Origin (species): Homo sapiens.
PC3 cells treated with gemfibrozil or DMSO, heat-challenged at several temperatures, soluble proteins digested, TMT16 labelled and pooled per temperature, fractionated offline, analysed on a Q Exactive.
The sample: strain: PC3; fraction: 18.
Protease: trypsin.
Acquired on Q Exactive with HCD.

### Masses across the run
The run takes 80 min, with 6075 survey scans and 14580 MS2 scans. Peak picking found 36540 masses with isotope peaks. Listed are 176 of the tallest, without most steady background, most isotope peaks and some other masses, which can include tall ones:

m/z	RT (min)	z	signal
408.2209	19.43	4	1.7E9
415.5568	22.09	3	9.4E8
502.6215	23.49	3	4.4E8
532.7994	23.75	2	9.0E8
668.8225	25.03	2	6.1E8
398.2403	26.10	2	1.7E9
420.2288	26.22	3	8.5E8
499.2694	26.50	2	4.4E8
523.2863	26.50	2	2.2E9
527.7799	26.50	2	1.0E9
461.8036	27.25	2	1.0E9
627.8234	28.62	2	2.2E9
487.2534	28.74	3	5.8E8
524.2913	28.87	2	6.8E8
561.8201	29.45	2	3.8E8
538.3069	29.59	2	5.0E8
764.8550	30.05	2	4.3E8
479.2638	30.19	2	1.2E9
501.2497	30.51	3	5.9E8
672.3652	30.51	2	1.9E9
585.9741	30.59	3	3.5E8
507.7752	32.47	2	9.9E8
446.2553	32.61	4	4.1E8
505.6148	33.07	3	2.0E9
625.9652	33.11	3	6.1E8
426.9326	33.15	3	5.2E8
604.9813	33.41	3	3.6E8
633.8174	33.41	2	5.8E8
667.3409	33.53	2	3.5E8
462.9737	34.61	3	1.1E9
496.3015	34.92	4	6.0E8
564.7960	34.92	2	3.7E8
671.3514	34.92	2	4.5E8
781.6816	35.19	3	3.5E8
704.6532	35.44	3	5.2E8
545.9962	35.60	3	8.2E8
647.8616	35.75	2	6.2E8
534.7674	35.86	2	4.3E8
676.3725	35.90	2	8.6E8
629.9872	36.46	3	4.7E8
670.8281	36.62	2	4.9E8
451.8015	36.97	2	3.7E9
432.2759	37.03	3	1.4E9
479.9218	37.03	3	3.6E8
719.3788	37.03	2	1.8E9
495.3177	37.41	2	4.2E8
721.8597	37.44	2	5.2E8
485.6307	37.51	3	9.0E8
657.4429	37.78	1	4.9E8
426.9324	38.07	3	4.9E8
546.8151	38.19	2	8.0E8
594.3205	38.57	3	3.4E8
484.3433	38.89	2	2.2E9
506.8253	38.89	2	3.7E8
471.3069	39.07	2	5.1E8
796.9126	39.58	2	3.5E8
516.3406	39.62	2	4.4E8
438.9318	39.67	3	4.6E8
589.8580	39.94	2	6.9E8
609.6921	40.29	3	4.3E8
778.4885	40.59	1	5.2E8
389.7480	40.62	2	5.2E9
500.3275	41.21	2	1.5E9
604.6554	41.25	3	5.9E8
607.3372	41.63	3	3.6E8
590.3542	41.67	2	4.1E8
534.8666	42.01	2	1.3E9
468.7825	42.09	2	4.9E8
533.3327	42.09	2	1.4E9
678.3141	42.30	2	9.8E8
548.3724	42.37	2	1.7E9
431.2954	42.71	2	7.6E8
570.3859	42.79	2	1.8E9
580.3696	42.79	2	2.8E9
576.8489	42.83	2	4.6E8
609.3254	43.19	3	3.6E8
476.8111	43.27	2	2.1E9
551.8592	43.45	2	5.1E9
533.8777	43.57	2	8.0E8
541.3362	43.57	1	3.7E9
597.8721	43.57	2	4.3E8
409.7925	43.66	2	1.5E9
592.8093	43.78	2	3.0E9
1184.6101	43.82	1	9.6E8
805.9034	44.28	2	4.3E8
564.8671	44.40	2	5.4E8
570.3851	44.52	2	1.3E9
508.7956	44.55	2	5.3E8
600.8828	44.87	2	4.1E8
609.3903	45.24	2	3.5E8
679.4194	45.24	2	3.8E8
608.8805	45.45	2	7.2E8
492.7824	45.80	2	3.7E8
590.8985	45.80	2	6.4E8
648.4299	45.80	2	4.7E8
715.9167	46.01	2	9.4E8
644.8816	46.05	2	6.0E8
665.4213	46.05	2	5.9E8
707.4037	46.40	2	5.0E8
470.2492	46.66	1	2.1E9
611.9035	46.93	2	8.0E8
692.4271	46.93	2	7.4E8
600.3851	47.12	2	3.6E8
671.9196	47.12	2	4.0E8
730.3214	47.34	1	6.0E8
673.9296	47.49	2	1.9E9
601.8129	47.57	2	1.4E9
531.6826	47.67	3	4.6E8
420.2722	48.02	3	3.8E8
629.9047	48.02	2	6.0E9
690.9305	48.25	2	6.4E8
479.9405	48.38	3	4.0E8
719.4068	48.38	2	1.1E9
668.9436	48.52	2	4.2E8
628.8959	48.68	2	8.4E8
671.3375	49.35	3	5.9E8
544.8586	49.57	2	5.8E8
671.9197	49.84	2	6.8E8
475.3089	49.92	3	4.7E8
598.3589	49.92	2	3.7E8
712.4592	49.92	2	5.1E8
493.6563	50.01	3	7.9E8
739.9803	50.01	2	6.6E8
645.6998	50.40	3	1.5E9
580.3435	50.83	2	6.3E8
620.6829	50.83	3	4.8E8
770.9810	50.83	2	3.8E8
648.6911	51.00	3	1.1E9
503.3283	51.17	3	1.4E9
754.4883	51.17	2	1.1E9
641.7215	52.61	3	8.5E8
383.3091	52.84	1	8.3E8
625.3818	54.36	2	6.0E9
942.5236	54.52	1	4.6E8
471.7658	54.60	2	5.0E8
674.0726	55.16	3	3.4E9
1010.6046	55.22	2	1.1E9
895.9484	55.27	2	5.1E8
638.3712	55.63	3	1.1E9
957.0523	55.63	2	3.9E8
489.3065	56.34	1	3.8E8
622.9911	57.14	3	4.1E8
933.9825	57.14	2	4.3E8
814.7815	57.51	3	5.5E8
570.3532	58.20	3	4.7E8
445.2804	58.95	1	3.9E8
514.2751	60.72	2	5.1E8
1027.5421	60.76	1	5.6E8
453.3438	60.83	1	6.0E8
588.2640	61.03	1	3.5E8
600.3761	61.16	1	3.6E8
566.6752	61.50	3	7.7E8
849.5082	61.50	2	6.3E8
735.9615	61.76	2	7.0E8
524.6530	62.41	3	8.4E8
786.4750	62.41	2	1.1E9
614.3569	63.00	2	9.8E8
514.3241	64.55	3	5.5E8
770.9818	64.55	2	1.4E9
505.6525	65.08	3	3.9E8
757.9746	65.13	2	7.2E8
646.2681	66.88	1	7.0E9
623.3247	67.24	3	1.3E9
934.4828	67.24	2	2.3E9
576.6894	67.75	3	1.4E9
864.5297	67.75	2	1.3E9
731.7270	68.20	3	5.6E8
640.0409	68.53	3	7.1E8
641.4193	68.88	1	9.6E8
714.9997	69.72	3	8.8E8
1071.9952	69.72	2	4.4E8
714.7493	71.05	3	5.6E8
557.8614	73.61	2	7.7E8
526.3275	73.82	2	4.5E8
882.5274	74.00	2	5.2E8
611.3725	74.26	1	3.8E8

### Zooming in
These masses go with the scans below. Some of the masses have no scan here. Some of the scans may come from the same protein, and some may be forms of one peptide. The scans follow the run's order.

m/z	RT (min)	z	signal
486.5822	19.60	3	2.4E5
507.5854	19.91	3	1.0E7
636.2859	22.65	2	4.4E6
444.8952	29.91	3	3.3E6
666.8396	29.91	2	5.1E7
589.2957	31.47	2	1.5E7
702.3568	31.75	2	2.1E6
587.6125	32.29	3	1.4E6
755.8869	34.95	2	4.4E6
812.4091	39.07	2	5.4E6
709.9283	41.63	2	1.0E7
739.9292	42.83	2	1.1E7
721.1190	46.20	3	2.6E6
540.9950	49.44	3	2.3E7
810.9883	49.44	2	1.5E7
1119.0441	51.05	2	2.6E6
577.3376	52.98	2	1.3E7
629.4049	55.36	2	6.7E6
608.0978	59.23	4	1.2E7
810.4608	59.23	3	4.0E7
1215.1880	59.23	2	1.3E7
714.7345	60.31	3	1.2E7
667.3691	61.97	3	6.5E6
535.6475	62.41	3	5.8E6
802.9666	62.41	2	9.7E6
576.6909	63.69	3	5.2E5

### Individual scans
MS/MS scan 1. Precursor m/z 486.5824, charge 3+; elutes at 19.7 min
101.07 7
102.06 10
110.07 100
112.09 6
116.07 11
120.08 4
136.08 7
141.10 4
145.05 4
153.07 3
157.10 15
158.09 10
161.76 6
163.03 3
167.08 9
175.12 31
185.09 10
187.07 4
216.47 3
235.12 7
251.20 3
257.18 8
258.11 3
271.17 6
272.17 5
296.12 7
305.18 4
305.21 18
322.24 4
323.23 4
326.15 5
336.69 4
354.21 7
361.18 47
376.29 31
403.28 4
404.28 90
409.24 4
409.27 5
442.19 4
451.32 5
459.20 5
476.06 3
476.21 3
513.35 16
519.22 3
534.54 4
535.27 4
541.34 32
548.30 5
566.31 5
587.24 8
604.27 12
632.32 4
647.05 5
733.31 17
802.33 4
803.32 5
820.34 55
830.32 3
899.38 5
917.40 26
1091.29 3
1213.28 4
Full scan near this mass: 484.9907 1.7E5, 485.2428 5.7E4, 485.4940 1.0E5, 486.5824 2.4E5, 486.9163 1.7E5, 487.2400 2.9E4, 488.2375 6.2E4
Assignments: y1 = 175.12, y3 = 361.18, y4 = 476.21, y5 = 604.27, y6 = 733.31, y7 = 820.34, y8 = 917.40, y8++ = 459.20, b1 = 404.28, b2 = 541.34, b2++ = 271.17, y1-NH3 = 158.09, y5-NH3 = 587.24, y7-H2O = 802.33, y7-NH3 = 803.32, y8-H2O = 899.38, b4-H2O++ = 354.21, a1 = 376.29, a2 = 513.35, internal PS-CO = 157.10, internal PS-H2O = 167.08, internal PS = 185.09, internal GE = 187.07, internal HP = 235.12, internal EQ = 258.11, internal PSEQ = 442.19, Imm-Q = 101.07, Imm-E = 102.06, Imm-H = 110.07, Imm-R-NH3 = 112.09, whole tag = 305.21
Sequence: [TMTpro]-VHPSEQDGER
Posterior probability: 99%

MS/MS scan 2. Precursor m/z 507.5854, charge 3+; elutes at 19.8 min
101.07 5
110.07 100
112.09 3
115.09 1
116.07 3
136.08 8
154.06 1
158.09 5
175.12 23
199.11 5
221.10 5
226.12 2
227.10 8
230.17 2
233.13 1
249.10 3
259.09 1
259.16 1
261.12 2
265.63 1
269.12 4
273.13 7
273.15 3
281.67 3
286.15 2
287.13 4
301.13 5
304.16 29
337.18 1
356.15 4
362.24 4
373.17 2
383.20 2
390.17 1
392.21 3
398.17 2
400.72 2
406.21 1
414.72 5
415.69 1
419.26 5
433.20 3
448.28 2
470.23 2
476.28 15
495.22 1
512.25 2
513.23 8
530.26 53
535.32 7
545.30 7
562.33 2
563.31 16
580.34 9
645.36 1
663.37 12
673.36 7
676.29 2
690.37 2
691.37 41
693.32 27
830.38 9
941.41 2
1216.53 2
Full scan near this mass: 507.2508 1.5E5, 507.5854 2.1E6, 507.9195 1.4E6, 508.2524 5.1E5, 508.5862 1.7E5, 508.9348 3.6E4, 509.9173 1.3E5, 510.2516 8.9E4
Assignments: y1 = 175.12, y2 = 304.16, y3 = 433.20, y4 = 530.26, y4++ = 265.63, y5 = 693.32, y6 = 830.38, y6++ = 415.69, b1 = 362.24, b2 = 419.26, b3 = 476.28, b4 = 563.31, b5 = 691.37, b6++ = 414.72, y1-NH3 = 158.09, y2-H2O = 286.15, y2-NH3 = 287.13, y4-H2O = 512.25, y4-NH3 = 513.23, y5-NH3 = 676.29, y7-NH3 = 941.41, b4-H2O = 545.30, b5-H2O = 673.36, b6-NH3++ = 406.21, a3 = 448.28, a4 = 535.32, a5 = 663.37, internal PE-CO = 199.11, internal PE = 227.10, internal YP-CO = 233.13, internal EE = 259.09, internal YP = 261.12, internal HY-CO = 273.13, internal HY = 301.13, internal PEE = 356.15, internal YPE = 390.17, Imm-Q = 101.07, Imm-H = 110.07, Imm-R-NH3 = 112.09, Imm-Y = 136.08
Sequence: [TMTpro]-GGGSQHYPEER
Posterior probability: 99%

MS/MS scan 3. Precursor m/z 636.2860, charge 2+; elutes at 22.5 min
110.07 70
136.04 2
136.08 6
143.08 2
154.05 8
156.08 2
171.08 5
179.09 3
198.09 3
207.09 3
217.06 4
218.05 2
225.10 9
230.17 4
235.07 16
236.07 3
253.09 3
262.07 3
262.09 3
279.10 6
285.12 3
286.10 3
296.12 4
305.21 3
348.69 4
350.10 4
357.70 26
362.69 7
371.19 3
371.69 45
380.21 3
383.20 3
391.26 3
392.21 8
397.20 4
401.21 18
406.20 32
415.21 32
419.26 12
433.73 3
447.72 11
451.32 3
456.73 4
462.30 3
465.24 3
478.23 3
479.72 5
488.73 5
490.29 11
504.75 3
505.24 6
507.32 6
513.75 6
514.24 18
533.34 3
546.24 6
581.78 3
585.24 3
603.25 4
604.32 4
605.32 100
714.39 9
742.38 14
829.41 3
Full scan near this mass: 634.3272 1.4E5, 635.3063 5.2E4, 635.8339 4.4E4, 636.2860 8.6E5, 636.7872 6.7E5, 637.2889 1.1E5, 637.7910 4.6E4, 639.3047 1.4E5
Assignments: y2 = 296.12, b1 = 419.26, b2 = 490.29, b3 = 605.32, b4 = 742.38, b4++ = 371.69, b5 = 829.41, b5++ = 415.21, b6++ = 488.73, y2-NH3 = 279.10, y5-CH4SO = 603.25, b4-H2O++ = 362.69, b5-H2O++ = 406.20, b6-H2O++ = 479.72, a1 = 391.26, a2 = 462.30, a4 = 714.39, internal HS-H2O = 207.09, internal SM[Oxidation]-H2O = 217.06, internal HS = 225.10, internal SM[Oxidation] = 235.07, internal DH = 253.09, internal M[Oxidation]N = 262.09, Imm-H = 110.07, Imm-Y = 136.08, whole tag = 305.21
Sequence: [TMTpro]-NADHSM[Oxidation]NY
Posterior probability: 95%

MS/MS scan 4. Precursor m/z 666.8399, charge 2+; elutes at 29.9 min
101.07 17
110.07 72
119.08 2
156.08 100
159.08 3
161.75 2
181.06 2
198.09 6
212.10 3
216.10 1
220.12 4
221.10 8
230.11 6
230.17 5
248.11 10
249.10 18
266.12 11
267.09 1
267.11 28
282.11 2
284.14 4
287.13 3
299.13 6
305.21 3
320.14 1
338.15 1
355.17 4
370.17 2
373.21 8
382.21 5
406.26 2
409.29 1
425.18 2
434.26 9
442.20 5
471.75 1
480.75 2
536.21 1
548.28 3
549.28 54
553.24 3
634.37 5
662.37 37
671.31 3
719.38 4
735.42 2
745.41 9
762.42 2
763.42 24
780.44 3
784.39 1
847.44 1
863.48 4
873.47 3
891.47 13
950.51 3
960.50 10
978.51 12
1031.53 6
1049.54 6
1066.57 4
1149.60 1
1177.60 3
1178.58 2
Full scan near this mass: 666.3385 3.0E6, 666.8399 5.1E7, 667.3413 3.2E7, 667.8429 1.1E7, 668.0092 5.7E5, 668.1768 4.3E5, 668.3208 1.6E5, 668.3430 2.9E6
Assignments: y1 = 156.08, y2 = 284.14, y3 = 355.17, y4 = 442.20, y6 = 671.31, y7 = 784.39, b1 = 434.26, b2 = 549.28, b3 = 662.37, b4 = 763.42, b5 = 891.47, b6 = 978.51, b7 = 1049.54, b8 = 1177.60, y2-H2O = 266.12, y2-NH3 = 267.11, y3-NH3 = 338.15, y4-NH3 = 425.18, y5-NH3 = 553.24, b4-H2O = 745.41, b5-H2O = 873.47, b6-H2O = 960.50, b7-H2O = 1031.53, a1 = 406.26, a3 = 634.37, a4 = 735.42, a5 = 863.48, a6 = 950.51, a8 = 1149.60, internal SA = 159.08, internal QS-H2O = 198.09, internal TQ-H2O = 212.10, internal QS = 216.10, internal TQ = 230.11, internal QSA = 287.13, Imm-Q = 101.07, Imm-H = 110.07, whole tag = 305.21
Sequence: [TMTpro]-EDITQSAQH
Posterior probability: 99%

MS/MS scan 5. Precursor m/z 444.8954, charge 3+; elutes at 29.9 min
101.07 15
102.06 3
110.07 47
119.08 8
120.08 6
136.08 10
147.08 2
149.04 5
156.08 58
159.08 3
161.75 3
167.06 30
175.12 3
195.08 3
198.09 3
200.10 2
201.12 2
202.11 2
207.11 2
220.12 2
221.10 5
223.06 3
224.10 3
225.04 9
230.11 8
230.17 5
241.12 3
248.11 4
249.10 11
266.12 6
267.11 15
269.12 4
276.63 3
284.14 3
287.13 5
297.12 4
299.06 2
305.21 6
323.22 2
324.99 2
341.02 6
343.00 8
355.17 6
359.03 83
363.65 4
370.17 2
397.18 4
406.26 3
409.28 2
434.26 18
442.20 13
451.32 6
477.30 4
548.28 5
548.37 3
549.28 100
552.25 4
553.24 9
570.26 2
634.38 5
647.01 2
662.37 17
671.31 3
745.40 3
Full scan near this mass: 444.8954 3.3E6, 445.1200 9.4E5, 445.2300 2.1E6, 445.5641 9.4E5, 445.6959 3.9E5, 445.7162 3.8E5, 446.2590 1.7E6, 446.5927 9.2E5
Same neutral mass as scan 4, at another charge and at about the same time. Recurring here: scan 4's b1, b2, b3, y1, y2, y3, y4 and y6.
Assignments: y1 = 156.08, y2 = 284.14, y3 = 355.17, y4 = 442.20, y5 = 570.26, y6 = 671.31, b1 = 434.26, b2 = 549.28, b3 = 662.37, y2-H2O = 266.12, y2-NH3 = 267.11, y5-H2O = 552.25, y5-NH3 = 553.24, y5-H2O++ = 276.63, b4-H2O = 745.40, a1 = 406.26, a3 = 634.38, internal SA = 159.08, internal AQ = 200.10, internal TQ = 230.11, internal QSA-H2O = 269.12, internal QSA = 287.13, Imm-Q = 101.07, Imm-E = 102.06, Imm-H = 110.07, whole tag = 305.21
Sequence: [TMTpro]-EDITQSAQH
Posterior probability: 99%

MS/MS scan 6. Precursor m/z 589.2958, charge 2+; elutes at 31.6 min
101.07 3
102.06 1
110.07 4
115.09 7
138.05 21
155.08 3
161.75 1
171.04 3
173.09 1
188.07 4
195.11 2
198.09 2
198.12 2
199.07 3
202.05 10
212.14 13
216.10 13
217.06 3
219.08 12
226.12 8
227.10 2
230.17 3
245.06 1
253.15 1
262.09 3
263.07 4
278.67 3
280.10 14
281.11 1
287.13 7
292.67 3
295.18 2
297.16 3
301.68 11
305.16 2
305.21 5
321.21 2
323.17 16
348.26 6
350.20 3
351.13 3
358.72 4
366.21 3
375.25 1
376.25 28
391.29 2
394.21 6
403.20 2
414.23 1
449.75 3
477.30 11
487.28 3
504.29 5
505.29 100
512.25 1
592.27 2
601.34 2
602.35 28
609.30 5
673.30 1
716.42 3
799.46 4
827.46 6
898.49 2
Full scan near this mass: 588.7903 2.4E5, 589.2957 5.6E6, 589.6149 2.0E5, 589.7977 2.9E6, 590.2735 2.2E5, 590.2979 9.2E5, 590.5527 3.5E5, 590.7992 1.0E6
Assignments: y2 = 280.10, y3 = 351.13, y6 = 673.30, b1 = 376.25, b2 = 505.29, b3 = 602.35, b5 = 827.46, b6 = 898.49, y2-CH4SO = 216.10, y2-H2O = 262.09, y2-NH3 = 263.07, y3-CH4SO = 287.13, y5-CH4SO = 512.25, y6-CH4SO = 609.30, b2-H2O = 487.28, a1 = 348.26, a2 = 477.30, a5 = 799.46, internal PP = 195.11, internal PQ-CO = 198.12, internal AM[Oxidation] = 219.08, internal PQ = 226.12, internal EP = 227.10, internal PQA = 297.16, internal PPQ = 323.17, internal PPQA = 394.21, Imm-Q = 101.07, Imm-E = 102.06, whole tag = 305.21
Sequence: [TMTpro]-AEPPQAM[Oxidation]N
Posterior probability: 99%

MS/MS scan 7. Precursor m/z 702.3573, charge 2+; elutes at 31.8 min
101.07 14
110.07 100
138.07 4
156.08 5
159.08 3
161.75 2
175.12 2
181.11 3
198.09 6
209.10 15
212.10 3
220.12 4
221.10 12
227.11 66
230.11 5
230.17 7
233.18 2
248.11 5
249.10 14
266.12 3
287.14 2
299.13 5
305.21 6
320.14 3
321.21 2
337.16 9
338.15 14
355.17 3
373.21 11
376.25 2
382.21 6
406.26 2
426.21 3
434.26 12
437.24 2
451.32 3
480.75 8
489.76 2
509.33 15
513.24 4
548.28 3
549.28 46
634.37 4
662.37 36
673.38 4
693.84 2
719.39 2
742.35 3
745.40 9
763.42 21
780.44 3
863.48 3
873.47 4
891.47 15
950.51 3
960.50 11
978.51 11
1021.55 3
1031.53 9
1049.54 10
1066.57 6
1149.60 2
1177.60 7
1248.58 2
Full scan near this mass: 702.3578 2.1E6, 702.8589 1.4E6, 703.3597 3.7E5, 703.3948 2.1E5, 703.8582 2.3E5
Against scan 4, this peptide measures about 71.03 Da heavier. The peaks in common include scan 4's b1, b2, b3, b4, b5, b6, b7 and b8. Moved by the same mass: that scan's y1 to 227.11 (y2 here), y2 to 355.17 (y3 here), y3 to 426.21 (y4 here), y4 to 513.24 (y5 here), y6 to 742.35 (y7 here).
Assignments: y2 = 227.11, y3 = 355.17, y4 = 426.21, y5 = 513.24, y7 = 742.35, b1 = 434.26, b2 = 549.28, b3 = 662.37, b4 = 763.42, b5 = 891.47, b6 = 978.51, b7 = 1049.54, b8 = 1177.60, y2-H2O = 209.10, y3-H2O = 337.16, y3-NH3 = 338.15, b4-H2O = 745.40, b5-H2O = 873.47, b6-H2O = 960.50, b7-H2O = 1031.53, a1 = 406.26, a3 = 634.37, a5 = 863.48, a6 = 950.51, a7 = 1021.55, a8 = 1149.60, p-NH3++ = 693.84, internal SA = 159.08, internal TQ-H2O = 212.10, internal TQ = 230.11, internal QH = 266.12, internal QSA = 287.14, Imm-Q = 101.07, Imm-H = 110.07, whole tag = 305.21
Sequence: [TMTpro]-EDITQSAQHA
Posterior probability: 99%

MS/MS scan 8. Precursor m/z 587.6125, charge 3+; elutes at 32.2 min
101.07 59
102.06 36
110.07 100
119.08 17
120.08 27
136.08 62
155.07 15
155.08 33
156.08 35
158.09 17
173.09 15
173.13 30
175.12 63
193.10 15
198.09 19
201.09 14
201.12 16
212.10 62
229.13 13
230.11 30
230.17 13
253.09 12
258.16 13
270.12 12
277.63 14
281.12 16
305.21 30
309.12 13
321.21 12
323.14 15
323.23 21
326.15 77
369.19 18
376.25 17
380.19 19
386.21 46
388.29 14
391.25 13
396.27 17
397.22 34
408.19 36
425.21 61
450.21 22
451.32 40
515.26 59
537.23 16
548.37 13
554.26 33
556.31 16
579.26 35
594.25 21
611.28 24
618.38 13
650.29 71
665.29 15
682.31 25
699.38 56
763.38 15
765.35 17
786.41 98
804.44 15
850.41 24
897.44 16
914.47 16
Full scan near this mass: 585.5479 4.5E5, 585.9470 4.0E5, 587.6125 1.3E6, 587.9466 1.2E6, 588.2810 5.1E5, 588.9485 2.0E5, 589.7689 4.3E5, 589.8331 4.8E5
Assignments: none
Sequence: no reliable match

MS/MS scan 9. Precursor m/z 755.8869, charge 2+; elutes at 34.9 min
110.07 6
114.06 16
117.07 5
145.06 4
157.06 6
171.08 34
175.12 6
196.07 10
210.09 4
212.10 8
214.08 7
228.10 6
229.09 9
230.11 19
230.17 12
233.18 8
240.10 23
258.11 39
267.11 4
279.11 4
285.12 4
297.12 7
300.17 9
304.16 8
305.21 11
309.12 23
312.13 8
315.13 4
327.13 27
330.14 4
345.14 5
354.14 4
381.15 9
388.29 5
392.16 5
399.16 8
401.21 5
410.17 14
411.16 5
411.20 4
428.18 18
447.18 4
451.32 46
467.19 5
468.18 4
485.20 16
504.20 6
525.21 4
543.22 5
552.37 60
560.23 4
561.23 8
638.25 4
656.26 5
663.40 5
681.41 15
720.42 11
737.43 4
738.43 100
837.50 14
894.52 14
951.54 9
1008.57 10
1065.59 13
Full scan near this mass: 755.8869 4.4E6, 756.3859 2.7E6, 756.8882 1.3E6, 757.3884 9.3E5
Assignments: y1 = 451.32, y2 = 552.37, y3 = 681.41, y4 = 738.43, y5 = 837.50, y6 = 894.52, y7 = 951.54, y8 = 1008.57, y9 = 1065.59, b1 = 114.06, b2 = 171.08, b3 = 258.11, b4 = 345.14, b7 = 560.23, y3-H2O = 663.40, y4-H2O = 720.42, b3-H2O = 240.10, b4-H2O = 327.13, b5-H2O = 428.18, b6-H2O = 485.20, b9-H2O = 656.26, a3 = 230.11, internal GS-CO = 117.07, internal GS = 145.06, internal GGGG = 229.09, whole tag = 305.21
Sequence: [Acetyl]-AGSSTGGGGVGETK[TMTpro]
Posterior probability: 99%

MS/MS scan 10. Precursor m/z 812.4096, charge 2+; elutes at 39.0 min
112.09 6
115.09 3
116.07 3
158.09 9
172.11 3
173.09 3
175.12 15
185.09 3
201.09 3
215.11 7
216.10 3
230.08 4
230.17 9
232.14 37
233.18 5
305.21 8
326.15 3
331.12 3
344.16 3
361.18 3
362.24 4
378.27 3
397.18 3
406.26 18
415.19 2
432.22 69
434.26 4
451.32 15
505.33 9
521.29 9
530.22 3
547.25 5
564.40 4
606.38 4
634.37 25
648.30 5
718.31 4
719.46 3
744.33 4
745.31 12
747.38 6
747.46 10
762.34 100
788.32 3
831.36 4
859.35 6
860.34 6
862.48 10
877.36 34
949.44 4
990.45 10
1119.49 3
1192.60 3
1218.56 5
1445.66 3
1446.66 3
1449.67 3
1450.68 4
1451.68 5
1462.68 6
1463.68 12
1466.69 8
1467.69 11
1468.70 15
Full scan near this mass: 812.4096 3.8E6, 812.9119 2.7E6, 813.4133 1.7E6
Assignments: y1 = 175.12, y2 = 232.14, y3 = 361.18, y4 = 432.22, y5 = 547.25, y6 = 648.30, y7 = 762.34, y8 = 877.36, y9 = 990.45, y10 = 1119.49, y11 = 1218.56, b1 = 406.26, b2 = 505.33, b3 = 634.37, b4 = 747.46, b5 = 862.48, b8 = 1192.60, y1-NH3 = 158.09, y2-NH3 = 215.11, y3-NH3 = 344.16, y4-NH3 = 415.19, y5-NH3 = 530.22, y7-H2O = 744.33, y7-NH3 = 745.31, y8-H2O = 859.35, y8-NH3 = 860.34, a1 = 378.27, a3 = 606.38, a4 = 719.46, internal AE-CO = 173.09, internal AE = 201.09, internal NT = 216.10, internal N[Deamidated]N = 230.08, internal N[Deamidated]NT = 331.12, Imm-R-NH3 = 112.09, whole tag = 305.21
Sequence: [TMTpro]-TVEIN[Deamidated]NTDAEGR
Posterior probability: 99%

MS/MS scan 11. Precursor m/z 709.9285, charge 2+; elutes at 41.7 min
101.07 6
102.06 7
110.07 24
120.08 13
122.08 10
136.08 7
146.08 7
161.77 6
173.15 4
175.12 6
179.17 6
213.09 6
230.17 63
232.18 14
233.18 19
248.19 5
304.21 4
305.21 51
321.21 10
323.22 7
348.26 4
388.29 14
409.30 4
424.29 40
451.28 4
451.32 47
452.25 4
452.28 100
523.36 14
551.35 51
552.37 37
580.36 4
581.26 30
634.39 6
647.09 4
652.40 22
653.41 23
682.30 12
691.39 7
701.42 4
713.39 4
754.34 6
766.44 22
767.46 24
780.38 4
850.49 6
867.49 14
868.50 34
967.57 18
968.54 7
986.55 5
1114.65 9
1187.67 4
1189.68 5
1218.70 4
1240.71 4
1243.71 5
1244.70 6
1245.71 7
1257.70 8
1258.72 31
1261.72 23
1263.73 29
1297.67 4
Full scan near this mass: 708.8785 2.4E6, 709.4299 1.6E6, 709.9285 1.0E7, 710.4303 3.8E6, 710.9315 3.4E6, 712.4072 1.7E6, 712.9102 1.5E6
Assignments: y1 = 451.32, y2 = 552.37, y3 = 653.41, y4 = 767.46, y5 = 868.50, y6 = 967.57, b1 = 452.28, b2 = 551.35, b3 = 652.40, b4 = 766.44, b5 = 867.49, b6 = 968.54, y5-H2O = 850.49, b3-H2O = 634.39, a1 = 424.29, a2 = 523.36, p-NH3++ = 701.42, Imm-F = 120.08, whole tag = 305.21
Sequence: [TMTpro]-FVTNTTK[TMTpro]
Posterior probability: 99%

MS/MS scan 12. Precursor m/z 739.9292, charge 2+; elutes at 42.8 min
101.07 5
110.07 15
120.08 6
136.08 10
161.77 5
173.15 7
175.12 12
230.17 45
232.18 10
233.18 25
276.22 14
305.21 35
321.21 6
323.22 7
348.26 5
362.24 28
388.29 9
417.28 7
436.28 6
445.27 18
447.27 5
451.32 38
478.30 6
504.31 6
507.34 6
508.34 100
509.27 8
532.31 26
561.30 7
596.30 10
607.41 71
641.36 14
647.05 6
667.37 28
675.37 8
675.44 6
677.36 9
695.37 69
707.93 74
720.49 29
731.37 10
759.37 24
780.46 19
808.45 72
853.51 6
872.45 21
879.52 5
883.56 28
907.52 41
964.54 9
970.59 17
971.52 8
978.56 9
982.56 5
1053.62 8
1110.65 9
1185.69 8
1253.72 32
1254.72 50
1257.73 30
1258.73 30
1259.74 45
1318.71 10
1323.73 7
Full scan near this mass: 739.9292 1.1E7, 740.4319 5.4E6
Assignments: y1 = 451.32, y2 = 508.34, y3 = 607.41, y4 = 720.49, y5 = 883.56, y6 = 970.59, b1 = 362.24, b2 = 509.27, b3 = 596.30, b4 = 759.37, b5 = 872.45, b6 = 971.52, y7-CH4SO = 1053.62, b2-CH4SO = 445.27, b3-CH4SO = 532.31, b4-CH4SO = 695.37, b5-CH4SO = 808.45, b6-CH4SO = 907.52, b7-CH4SO = 964.54, a4 = 731.37, p-CH4SO++ = 707.93, Imm-Y = 136.08, whole tag = 305.21
Sequence: [TMTpro]-GM[Oxidation]SYIVGK[TMTpro]
Posterior probability: 99%

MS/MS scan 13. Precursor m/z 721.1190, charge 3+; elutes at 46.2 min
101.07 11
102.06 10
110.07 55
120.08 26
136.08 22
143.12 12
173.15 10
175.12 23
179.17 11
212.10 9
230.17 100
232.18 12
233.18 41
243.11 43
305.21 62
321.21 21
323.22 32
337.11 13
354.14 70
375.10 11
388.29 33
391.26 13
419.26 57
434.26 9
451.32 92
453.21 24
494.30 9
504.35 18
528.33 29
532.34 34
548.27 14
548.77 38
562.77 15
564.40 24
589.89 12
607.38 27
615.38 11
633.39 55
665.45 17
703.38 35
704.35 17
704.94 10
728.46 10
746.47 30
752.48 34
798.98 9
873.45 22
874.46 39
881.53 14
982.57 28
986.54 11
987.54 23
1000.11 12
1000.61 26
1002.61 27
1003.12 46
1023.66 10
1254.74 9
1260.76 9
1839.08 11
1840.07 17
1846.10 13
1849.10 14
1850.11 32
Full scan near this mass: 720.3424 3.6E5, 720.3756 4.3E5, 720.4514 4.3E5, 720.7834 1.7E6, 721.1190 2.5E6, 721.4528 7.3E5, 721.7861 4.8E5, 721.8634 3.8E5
Assignments: y1 = 451.32, y2 = 564.40, y3 = 665.45, y4 = 752.48, y5 = 881.53, y6 = 982.57, b1 = 419.26, b2 = 532.34, b3 = 633.39, b4 = 746.47, b5++ = 589.89, b7++ = 704.94, b9++ = 798.98, b3-H2O = 615.38, b4-H2O = 728.46, a1 = 391.26, a2 = 504.35, Imm-E = 102.06, whole tag = 305.21
Sequence: [TMTpro]-NLTIK[TMTpro]TESTLK[TMTpro] selected as M+1
Posterior probability: 99%

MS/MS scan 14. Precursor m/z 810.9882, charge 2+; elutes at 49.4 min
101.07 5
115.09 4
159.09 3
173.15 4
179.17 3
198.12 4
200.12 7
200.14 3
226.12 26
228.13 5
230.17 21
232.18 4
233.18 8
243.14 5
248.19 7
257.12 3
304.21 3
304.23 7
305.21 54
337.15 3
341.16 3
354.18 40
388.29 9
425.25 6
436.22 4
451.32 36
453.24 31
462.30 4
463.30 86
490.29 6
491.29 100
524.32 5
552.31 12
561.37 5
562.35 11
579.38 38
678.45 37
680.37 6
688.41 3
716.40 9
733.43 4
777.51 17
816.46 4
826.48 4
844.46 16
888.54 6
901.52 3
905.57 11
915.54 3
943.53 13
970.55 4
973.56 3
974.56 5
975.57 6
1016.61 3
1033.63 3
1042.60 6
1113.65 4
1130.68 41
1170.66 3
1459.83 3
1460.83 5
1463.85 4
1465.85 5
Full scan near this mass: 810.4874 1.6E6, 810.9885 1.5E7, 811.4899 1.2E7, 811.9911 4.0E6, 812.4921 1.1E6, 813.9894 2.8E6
Assignments: y1 = 451.32, y2 = 579.38, y3 = 678.45, y4 = 777.51, y5 = 905.57, y6 = 1033.63, y7 = 1130.68, b1 = 491.29, b3 = 716.40, b4 = 844.46, b5 = 943.53, b6 = 1042.60, b7 = 1170.66, y2-H2O = 561.37, y2-NH3 = 562.35, y5-NH3 = 888.54, y6-NH3 = 1016.61, y7-NH3 = 1113.65, a1 = 463.30, a3 = 688.41, a4 = 816.46, a5 = 915.54, internal PQ-CO = 198.12, internal QV-CO = 200.14, internal PQ = 226.12, internal QV = 228.13, internal QQ = 257.12, internal PQQ = 354.18, internal PQQV = 453.24, internal PQQVV = 552.31, internal PQQVVQ = 680.37, Imm-Q = 101.07, Imm-W = 159.09, whole tag = 305.21
Sequence: [TMTpro]-WPQQVVQK[TMTpro]
Posterior probability: 99%

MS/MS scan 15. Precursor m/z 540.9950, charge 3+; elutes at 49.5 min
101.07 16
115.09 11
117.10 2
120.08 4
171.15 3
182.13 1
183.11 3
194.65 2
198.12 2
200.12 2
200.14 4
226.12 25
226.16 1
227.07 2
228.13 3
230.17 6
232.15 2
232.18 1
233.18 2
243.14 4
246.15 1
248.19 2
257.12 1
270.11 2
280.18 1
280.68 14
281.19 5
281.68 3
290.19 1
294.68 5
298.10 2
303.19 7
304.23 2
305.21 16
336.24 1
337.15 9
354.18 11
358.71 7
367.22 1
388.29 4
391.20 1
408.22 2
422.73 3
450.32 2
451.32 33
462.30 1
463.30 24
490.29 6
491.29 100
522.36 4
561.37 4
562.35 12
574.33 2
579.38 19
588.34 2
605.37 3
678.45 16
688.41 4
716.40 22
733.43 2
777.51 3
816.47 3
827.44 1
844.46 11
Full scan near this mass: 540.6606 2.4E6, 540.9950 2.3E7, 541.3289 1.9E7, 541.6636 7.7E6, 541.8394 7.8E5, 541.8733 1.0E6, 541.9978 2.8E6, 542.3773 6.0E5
The same neutral mass as scan 14, at another charge and at about the same time. The peaks in common include that scan's b1, b3, b4, y1, y2, y3 and y4.
Assignments: y1 = 451.32, y1++ = 226.16, y2 = 579.38, y2++ = 290.19, y3 = 678.45, y4 = 777.51, b1 = 491.29, b2 = 588.34, b3 = 716.40, b4 = 844.46, y2-H2O = 561.37, y2-NH3 = 562.35, y2-NH3++ = 281.68, b4-NH3 = 827.44, a1 = 463.30, a3 = 688.41, a4 = 816.47, internal PQ-CO = 198.12, internal QV-CO = 200.14, internal PQ = 226.12, internal QV = 228.13, internal QQ = 257.12, internal PQQ = 354.18, Imm-Q = 101.07, whole tag = 305.21
Sequence: [TMTpro]-WPQQVVQK[TMTpro]
Posterior probability: 99%

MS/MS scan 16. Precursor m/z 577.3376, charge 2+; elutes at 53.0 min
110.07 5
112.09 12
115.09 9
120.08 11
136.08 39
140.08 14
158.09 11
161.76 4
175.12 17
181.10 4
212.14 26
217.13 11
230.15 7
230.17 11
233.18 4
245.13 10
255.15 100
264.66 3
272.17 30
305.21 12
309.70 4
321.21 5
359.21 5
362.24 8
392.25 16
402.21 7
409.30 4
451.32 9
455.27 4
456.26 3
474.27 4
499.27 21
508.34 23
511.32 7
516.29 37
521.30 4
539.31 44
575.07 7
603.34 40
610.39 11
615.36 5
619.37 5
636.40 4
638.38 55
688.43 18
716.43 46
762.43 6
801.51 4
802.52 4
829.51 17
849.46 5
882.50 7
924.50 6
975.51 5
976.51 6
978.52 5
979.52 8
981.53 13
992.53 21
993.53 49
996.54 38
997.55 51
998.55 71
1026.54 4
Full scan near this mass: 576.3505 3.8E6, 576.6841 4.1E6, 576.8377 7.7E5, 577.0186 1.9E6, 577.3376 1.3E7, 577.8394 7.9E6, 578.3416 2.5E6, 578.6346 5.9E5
Assignments: y1 = 175.12, y2 = 272.17, y4 = 516.29, y5 = 615.36, y6 = 762.43, b1 = 392.25, b2 = 539.31, b3 = 638.38, b5 = 882.50, y1-NH3 = 158.09, y2-NH3 = 255.15, y3-NH3 = 402.21, y4-NH3 = 499.27, b2-H2O = 521.30, a2 = 511.32, a3 = 610.39, Imm-R-NH3 = 112.09, Imm-F = 120.08, whole tag = 305.21
Sequence: [TMTpro]-SFVPFPR
Posterior probability: 98%

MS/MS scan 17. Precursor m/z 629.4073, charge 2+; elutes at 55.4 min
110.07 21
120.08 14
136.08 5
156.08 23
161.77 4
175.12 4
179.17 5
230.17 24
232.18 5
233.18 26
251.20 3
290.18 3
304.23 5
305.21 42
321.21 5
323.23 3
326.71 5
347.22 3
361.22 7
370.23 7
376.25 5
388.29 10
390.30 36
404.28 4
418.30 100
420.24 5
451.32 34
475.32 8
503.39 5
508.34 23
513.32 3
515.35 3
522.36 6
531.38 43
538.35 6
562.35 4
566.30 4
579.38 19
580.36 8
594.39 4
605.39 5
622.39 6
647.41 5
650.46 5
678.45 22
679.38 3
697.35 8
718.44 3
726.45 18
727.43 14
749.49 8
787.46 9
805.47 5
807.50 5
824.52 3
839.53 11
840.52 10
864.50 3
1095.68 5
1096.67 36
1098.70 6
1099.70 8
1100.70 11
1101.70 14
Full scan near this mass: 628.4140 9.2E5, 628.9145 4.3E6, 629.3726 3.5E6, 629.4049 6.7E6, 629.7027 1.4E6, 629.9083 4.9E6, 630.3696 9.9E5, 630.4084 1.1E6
Assignments: none
Sequence: unknown

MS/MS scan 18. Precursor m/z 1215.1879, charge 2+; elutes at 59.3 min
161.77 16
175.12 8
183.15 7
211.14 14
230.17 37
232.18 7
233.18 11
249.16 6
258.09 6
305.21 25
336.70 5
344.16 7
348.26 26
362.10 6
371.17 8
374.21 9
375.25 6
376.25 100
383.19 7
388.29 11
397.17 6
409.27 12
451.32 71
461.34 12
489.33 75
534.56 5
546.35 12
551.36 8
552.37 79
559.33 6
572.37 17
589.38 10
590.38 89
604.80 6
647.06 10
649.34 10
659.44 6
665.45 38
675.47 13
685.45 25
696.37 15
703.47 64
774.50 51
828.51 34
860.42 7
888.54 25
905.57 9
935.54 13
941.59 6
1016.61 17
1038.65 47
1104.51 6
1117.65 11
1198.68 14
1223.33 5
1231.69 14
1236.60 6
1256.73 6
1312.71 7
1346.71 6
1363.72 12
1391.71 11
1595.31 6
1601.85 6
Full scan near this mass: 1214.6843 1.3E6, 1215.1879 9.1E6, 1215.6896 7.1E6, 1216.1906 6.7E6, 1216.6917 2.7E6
Assignments: y1 = 451.32, y2 = 552.37, y3 = 665.45, y4 = 828.51, y5 = 941.59, y6 = 1038.65, y7 = 1198.68, b1 = 376.25, b2 = 489.33, b3 = 590.38, b4 = 703.47, b5 = 774.50, b6 = 888.54, b7 = 1016.61, b8 = 1117.65, b9 = 1231.69, b10 = 1391.71, b12 = 1601.85, b3-H2O = 572.37, b4-H2O = 685.45, a1 = 348.26, a2 = 461.34, a4 = 675.47, a10 = 1363.72, internal PL-CO = 183.15, internal PL = 211.14, internal C[Carbamidomethyl]P = 258.09, internal NQT = 344.16, internal C[Carbamidomethyl]PL = 371.17, internal PLY = 374.21, whole tag = 305.21
Sequence: [TMTpro]-AITIANQTNC[Carbamidomethyl]PLYITK[TMTpro]
Posterior probability: 99%

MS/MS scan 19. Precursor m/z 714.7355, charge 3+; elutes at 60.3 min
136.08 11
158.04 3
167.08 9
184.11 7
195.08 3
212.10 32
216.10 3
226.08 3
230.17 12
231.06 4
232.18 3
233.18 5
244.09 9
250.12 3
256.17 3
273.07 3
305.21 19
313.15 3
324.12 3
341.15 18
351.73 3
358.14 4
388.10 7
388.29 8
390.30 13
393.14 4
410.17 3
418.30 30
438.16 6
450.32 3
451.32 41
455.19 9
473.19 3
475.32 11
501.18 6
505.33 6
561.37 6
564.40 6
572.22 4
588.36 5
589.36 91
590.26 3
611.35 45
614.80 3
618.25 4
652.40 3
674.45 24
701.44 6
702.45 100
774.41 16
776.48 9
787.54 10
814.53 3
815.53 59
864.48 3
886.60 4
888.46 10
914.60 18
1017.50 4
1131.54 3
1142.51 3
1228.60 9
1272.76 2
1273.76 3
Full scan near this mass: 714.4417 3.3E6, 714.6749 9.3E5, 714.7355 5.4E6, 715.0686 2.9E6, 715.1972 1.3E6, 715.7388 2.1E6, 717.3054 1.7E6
Assignments: y1 = 451.32, y2 = 611.35, y3 = 774.41, y4 = 888.46, y5 = 1017.50, y6 = 1131.54, y7 = 1228.60, y7++ = 614.80, b1 = 418.30, b2 = 475.32, b3 = 589.36, b4 = 702.45, b5 = 815.53, b6 = 914.60, a1 = 390.30, a3 = 561.37, a4 = 674.45, a5 = 787.54, a6 = 886.60, internal PN-CO = 184.11, internal PN = 212.10, internal NE-CO = 216.10, internal NE-H2O = 226.08, internal NE = 244.09, internal PNE = 341.15, internal NEN = 358.14, internal PNEN = 455.19, internal PNENY = 618.25, Imm-Y = 136.08, whole tag = 305.21
Sequence: [TMTpro]-IGNLLVPNENYC[Carbamidomethyl]K[TMTpro]
Posterior probability: 99%

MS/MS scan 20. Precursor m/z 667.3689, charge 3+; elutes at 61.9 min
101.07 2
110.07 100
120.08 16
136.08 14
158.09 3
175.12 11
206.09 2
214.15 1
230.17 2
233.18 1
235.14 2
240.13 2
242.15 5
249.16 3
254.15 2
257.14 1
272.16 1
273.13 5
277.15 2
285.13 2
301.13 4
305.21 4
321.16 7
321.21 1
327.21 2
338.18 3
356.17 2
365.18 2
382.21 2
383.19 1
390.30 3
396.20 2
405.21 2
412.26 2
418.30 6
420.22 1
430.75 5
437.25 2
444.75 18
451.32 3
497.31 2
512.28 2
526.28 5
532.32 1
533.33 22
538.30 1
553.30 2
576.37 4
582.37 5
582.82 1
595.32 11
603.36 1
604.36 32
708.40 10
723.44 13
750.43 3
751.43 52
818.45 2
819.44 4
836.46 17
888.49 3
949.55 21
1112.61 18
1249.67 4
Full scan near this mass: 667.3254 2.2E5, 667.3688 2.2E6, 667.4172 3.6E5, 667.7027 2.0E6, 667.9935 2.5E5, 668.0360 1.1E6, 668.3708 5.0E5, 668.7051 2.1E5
Assignments: y1 = 175.12, y2 = 338.18, y3 = 437.25, y4 = 538.30, y5 = 595.32, y6 = 708.40, y7 = 836.46, y8 = 949.55, y9 = 1112.61, y10 = 1249.67, b1 = 418.30, b2 = 533.33, b3 = 604.36, b4 = 751.43, b5 = 888.49, b5++ = 444.75, b6++ = 526.28, b7++ = 582.82, y1-NH3 = 158.09, y2-NH3 = 321.16, y3-NH3 = 420.22, y7-H2O = 818.45, y7-NH3 = 819.44, a1 = 390.30, a3 = 576.37, a4 = 723.44, internal IQ-CO = 214.15, internal IQ = 242.15, internal YI-CO = 249.16, internal LGT-H2O = 254.15, internal FH-CO = 257.14, internal LGT = 272.16, internal HY-CO = 273.13, internal YI = 277.15, internal FH = 285.13, internal HY = 301.13, internal AFH = 356.17, internal YIQ = 405.21, Imm-Q = 101.07, Imm-H = 110.07, Imm-F = 120.08, Imm-Y = 136.08, whole tag = 305.21
Sequence: [TMTpro]-IDAFHYIQLGTVYR
Posterior probability: 99%

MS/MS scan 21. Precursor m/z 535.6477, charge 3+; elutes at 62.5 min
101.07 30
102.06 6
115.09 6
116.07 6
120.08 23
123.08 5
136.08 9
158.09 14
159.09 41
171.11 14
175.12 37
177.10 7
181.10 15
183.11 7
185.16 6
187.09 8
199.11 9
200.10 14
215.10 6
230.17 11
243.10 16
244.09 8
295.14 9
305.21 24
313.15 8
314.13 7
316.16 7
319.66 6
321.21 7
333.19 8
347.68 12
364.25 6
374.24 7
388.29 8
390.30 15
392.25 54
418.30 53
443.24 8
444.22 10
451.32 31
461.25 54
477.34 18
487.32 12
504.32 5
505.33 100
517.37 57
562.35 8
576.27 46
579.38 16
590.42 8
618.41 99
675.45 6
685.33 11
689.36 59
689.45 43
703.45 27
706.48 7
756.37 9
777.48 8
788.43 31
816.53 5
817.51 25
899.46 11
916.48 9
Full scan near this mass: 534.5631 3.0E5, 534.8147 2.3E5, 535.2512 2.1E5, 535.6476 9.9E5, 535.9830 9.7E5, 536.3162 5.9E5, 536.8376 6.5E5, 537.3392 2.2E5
Assignments: y1 = 175.12, y3 = 333.19, y4 = 461.25, y5 = 576.27, y6 = 689.36, y7 = 788.43, y8 = 916.48, b1 = 392.25, b2 = 505.33, b3 = 618.41, b4 = 689.45, b5 = 817.51, y1-NH3 = 158.09, y3-NH3 = 316.16, y4-H2O = 443.24, y4-NH3 = 444.22, y8-NH3 = 899.46, b2-H2O = 487.32, a1 = 364.25, a2 = 477.34, a3 = 590.42, internal AQ = 200.10, internal DQ = 244.09, Imm-Q = 101.07, whole tag = 305.21
Sequence: [TMTpro]-SILAQVLDQSAR
Posterior probability: 99%

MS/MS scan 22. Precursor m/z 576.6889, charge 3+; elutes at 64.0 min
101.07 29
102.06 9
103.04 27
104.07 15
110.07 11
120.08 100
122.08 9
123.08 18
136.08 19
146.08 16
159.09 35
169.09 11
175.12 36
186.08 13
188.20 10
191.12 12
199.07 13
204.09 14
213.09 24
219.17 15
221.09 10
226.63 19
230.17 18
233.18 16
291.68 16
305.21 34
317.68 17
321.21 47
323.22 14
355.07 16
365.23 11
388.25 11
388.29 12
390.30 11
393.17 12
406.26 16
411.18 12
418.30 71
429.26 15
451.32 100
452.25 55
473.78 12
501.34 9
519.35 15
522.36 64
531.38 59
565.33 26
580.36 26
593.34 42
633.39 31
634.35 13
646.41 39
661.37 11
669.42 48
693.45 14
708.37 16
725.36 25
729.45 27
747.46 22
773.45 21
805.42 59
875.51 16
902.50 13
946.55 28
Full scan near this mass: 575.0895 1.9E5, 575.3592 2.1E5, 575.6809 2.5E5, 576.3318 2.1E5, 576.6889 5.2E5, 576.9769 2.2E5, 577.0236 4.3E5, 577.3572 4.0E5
Assignments: y1 = 451.32, y2 = 522.36, y3 = 669.42, b1 = 418.30, b2 = 531.38, b3 = 646.41, b4 = 747.46, b5 = 875.51, b6 = 946.55, b4-H2O = 729.45, a1 = 390.30, Imm-Q = 101.07, Imm-F = 120.08, whole tag = 305.21
Sequence: [TMTpro]-LIN[Deamidated]TQAIFAK[TMTpro]
Posterior probability: 99%

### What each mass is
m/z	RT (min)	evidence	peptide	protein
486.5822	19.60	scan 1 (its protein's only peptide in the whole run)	[TMTpro]-VHPSEQDGER	THUMPD3 (rests on one peptide)
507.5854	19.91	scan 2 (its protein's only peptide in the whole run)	[TMTpro]-GGGSQHYPEER	SLTM (rests on one peptide)
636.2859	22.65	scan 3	[TMTpro]-NADHSM[Oxidation]NY	ILF3
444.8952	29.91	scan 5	[TMTpro]-EDITQSAQH	ILF3
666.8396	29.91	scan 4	[TMTpro]-EDITQSAQH	ILF3
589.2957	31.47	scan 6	[TMTpro]-AEPPQAM[Oxidation]N	ILF3
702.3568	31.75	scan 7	[TMTpro]-EDITQSAQHA	ILF3
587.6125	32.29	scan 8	unassigned	-
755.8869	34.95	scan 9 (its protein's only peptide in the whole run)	[Acetyl]-AGSSTGGGGVGETK[TMTpro]	DVL2 (rests on one peptide)
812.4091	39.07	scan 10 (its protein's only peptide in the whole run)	[TMTpro]-TVEIN[Deamidated]NTDAEGR	NPEPL1 (rests on one peptide)
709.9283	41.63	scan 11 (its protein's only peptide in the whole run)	[TMTpro]-FVTNTTK[TMTpro]	HDHD2 (rests on one peptide)
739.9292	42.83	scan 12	[TMTpro]-GM[Oxidation]SYIVGK[TMTpro]	NT5DC3
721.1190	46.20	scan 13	[TMTpro]-NLTIK[TMTpro]TESTLK[TMTpro] selected as M+1	FABP5 (or a close relative)
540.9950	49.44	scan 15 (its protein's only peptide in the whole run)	[TMTpro]-WPQQVVQK[TMTpro]	HMGA2 (rests on one peptide)
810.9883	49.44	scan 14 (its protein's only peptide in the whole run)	[TMTpro]-WPQQVVQK[TMTpro]	HMGA2 (rests on one peptide)
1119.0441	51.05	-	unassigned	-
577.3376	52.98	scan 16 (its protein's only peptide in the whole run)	[TMTpro]-SFVPFPR	DERPC (rests on one peptide)
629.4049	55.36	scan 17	unassigned	-
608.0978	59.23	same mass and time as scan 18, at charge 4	[TMTpro]-AITIANQTNC[Carbamidomethyl]PLYITK[TMTpro]	DPYSL2
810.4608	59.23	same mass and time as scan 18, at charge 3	[TMTpro]-AITIANQTNC[Carbamidomethyl]PLYITK[TMTpro]	DPYSL2
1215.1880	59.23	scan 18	[TMTpro]-AITIANQTNC[Carbamidomethyl]PLYITK[TMTpro]	DPYSL2
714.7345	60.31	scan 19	[TMTpro]-IGNLLVPNENYC[Carbamidomethyl]K[TMTpro]	DHPS
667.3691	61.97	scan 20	[TMTpro]-IDAFHYIQLGTVYR	NT5DC3
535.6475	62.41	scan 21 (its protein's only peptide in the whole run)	[TMTpro]-SILAQVLDQSAR	PDCD5 (rests on one peptide)
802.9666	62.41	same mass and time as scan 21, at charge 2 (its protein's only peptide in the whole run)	[TMTpro]-SILAQVLDQSAR	PDCD5 (rests on one peptide)
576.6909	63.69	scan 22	[TMTpro]-LIN[Deamidated]TQAIFAK[TMTpro]	DHPS

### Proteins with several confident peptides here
- Scans 3, 4, 5, 6 and 7: 4 peptides of Interleukin enhancer-binding factor 3 (ILF3, Q12906). These scans cover residues 312-321, 397-404 and 884-891 of its 894 residues.
- Scans 12 and 20: 2 peptides of 5'-nucleotidase domain-containing protein 3 (NT5DC3, Q86UY8). These scans cover residues 162-175 and 309-316 of its 548 residues.
- Scans 19 and 22: 2 peptides of Deoxyhypusine synthase (DHPS, P49366). These scans cover residues 166-178 and 265-274 of its 369 residues.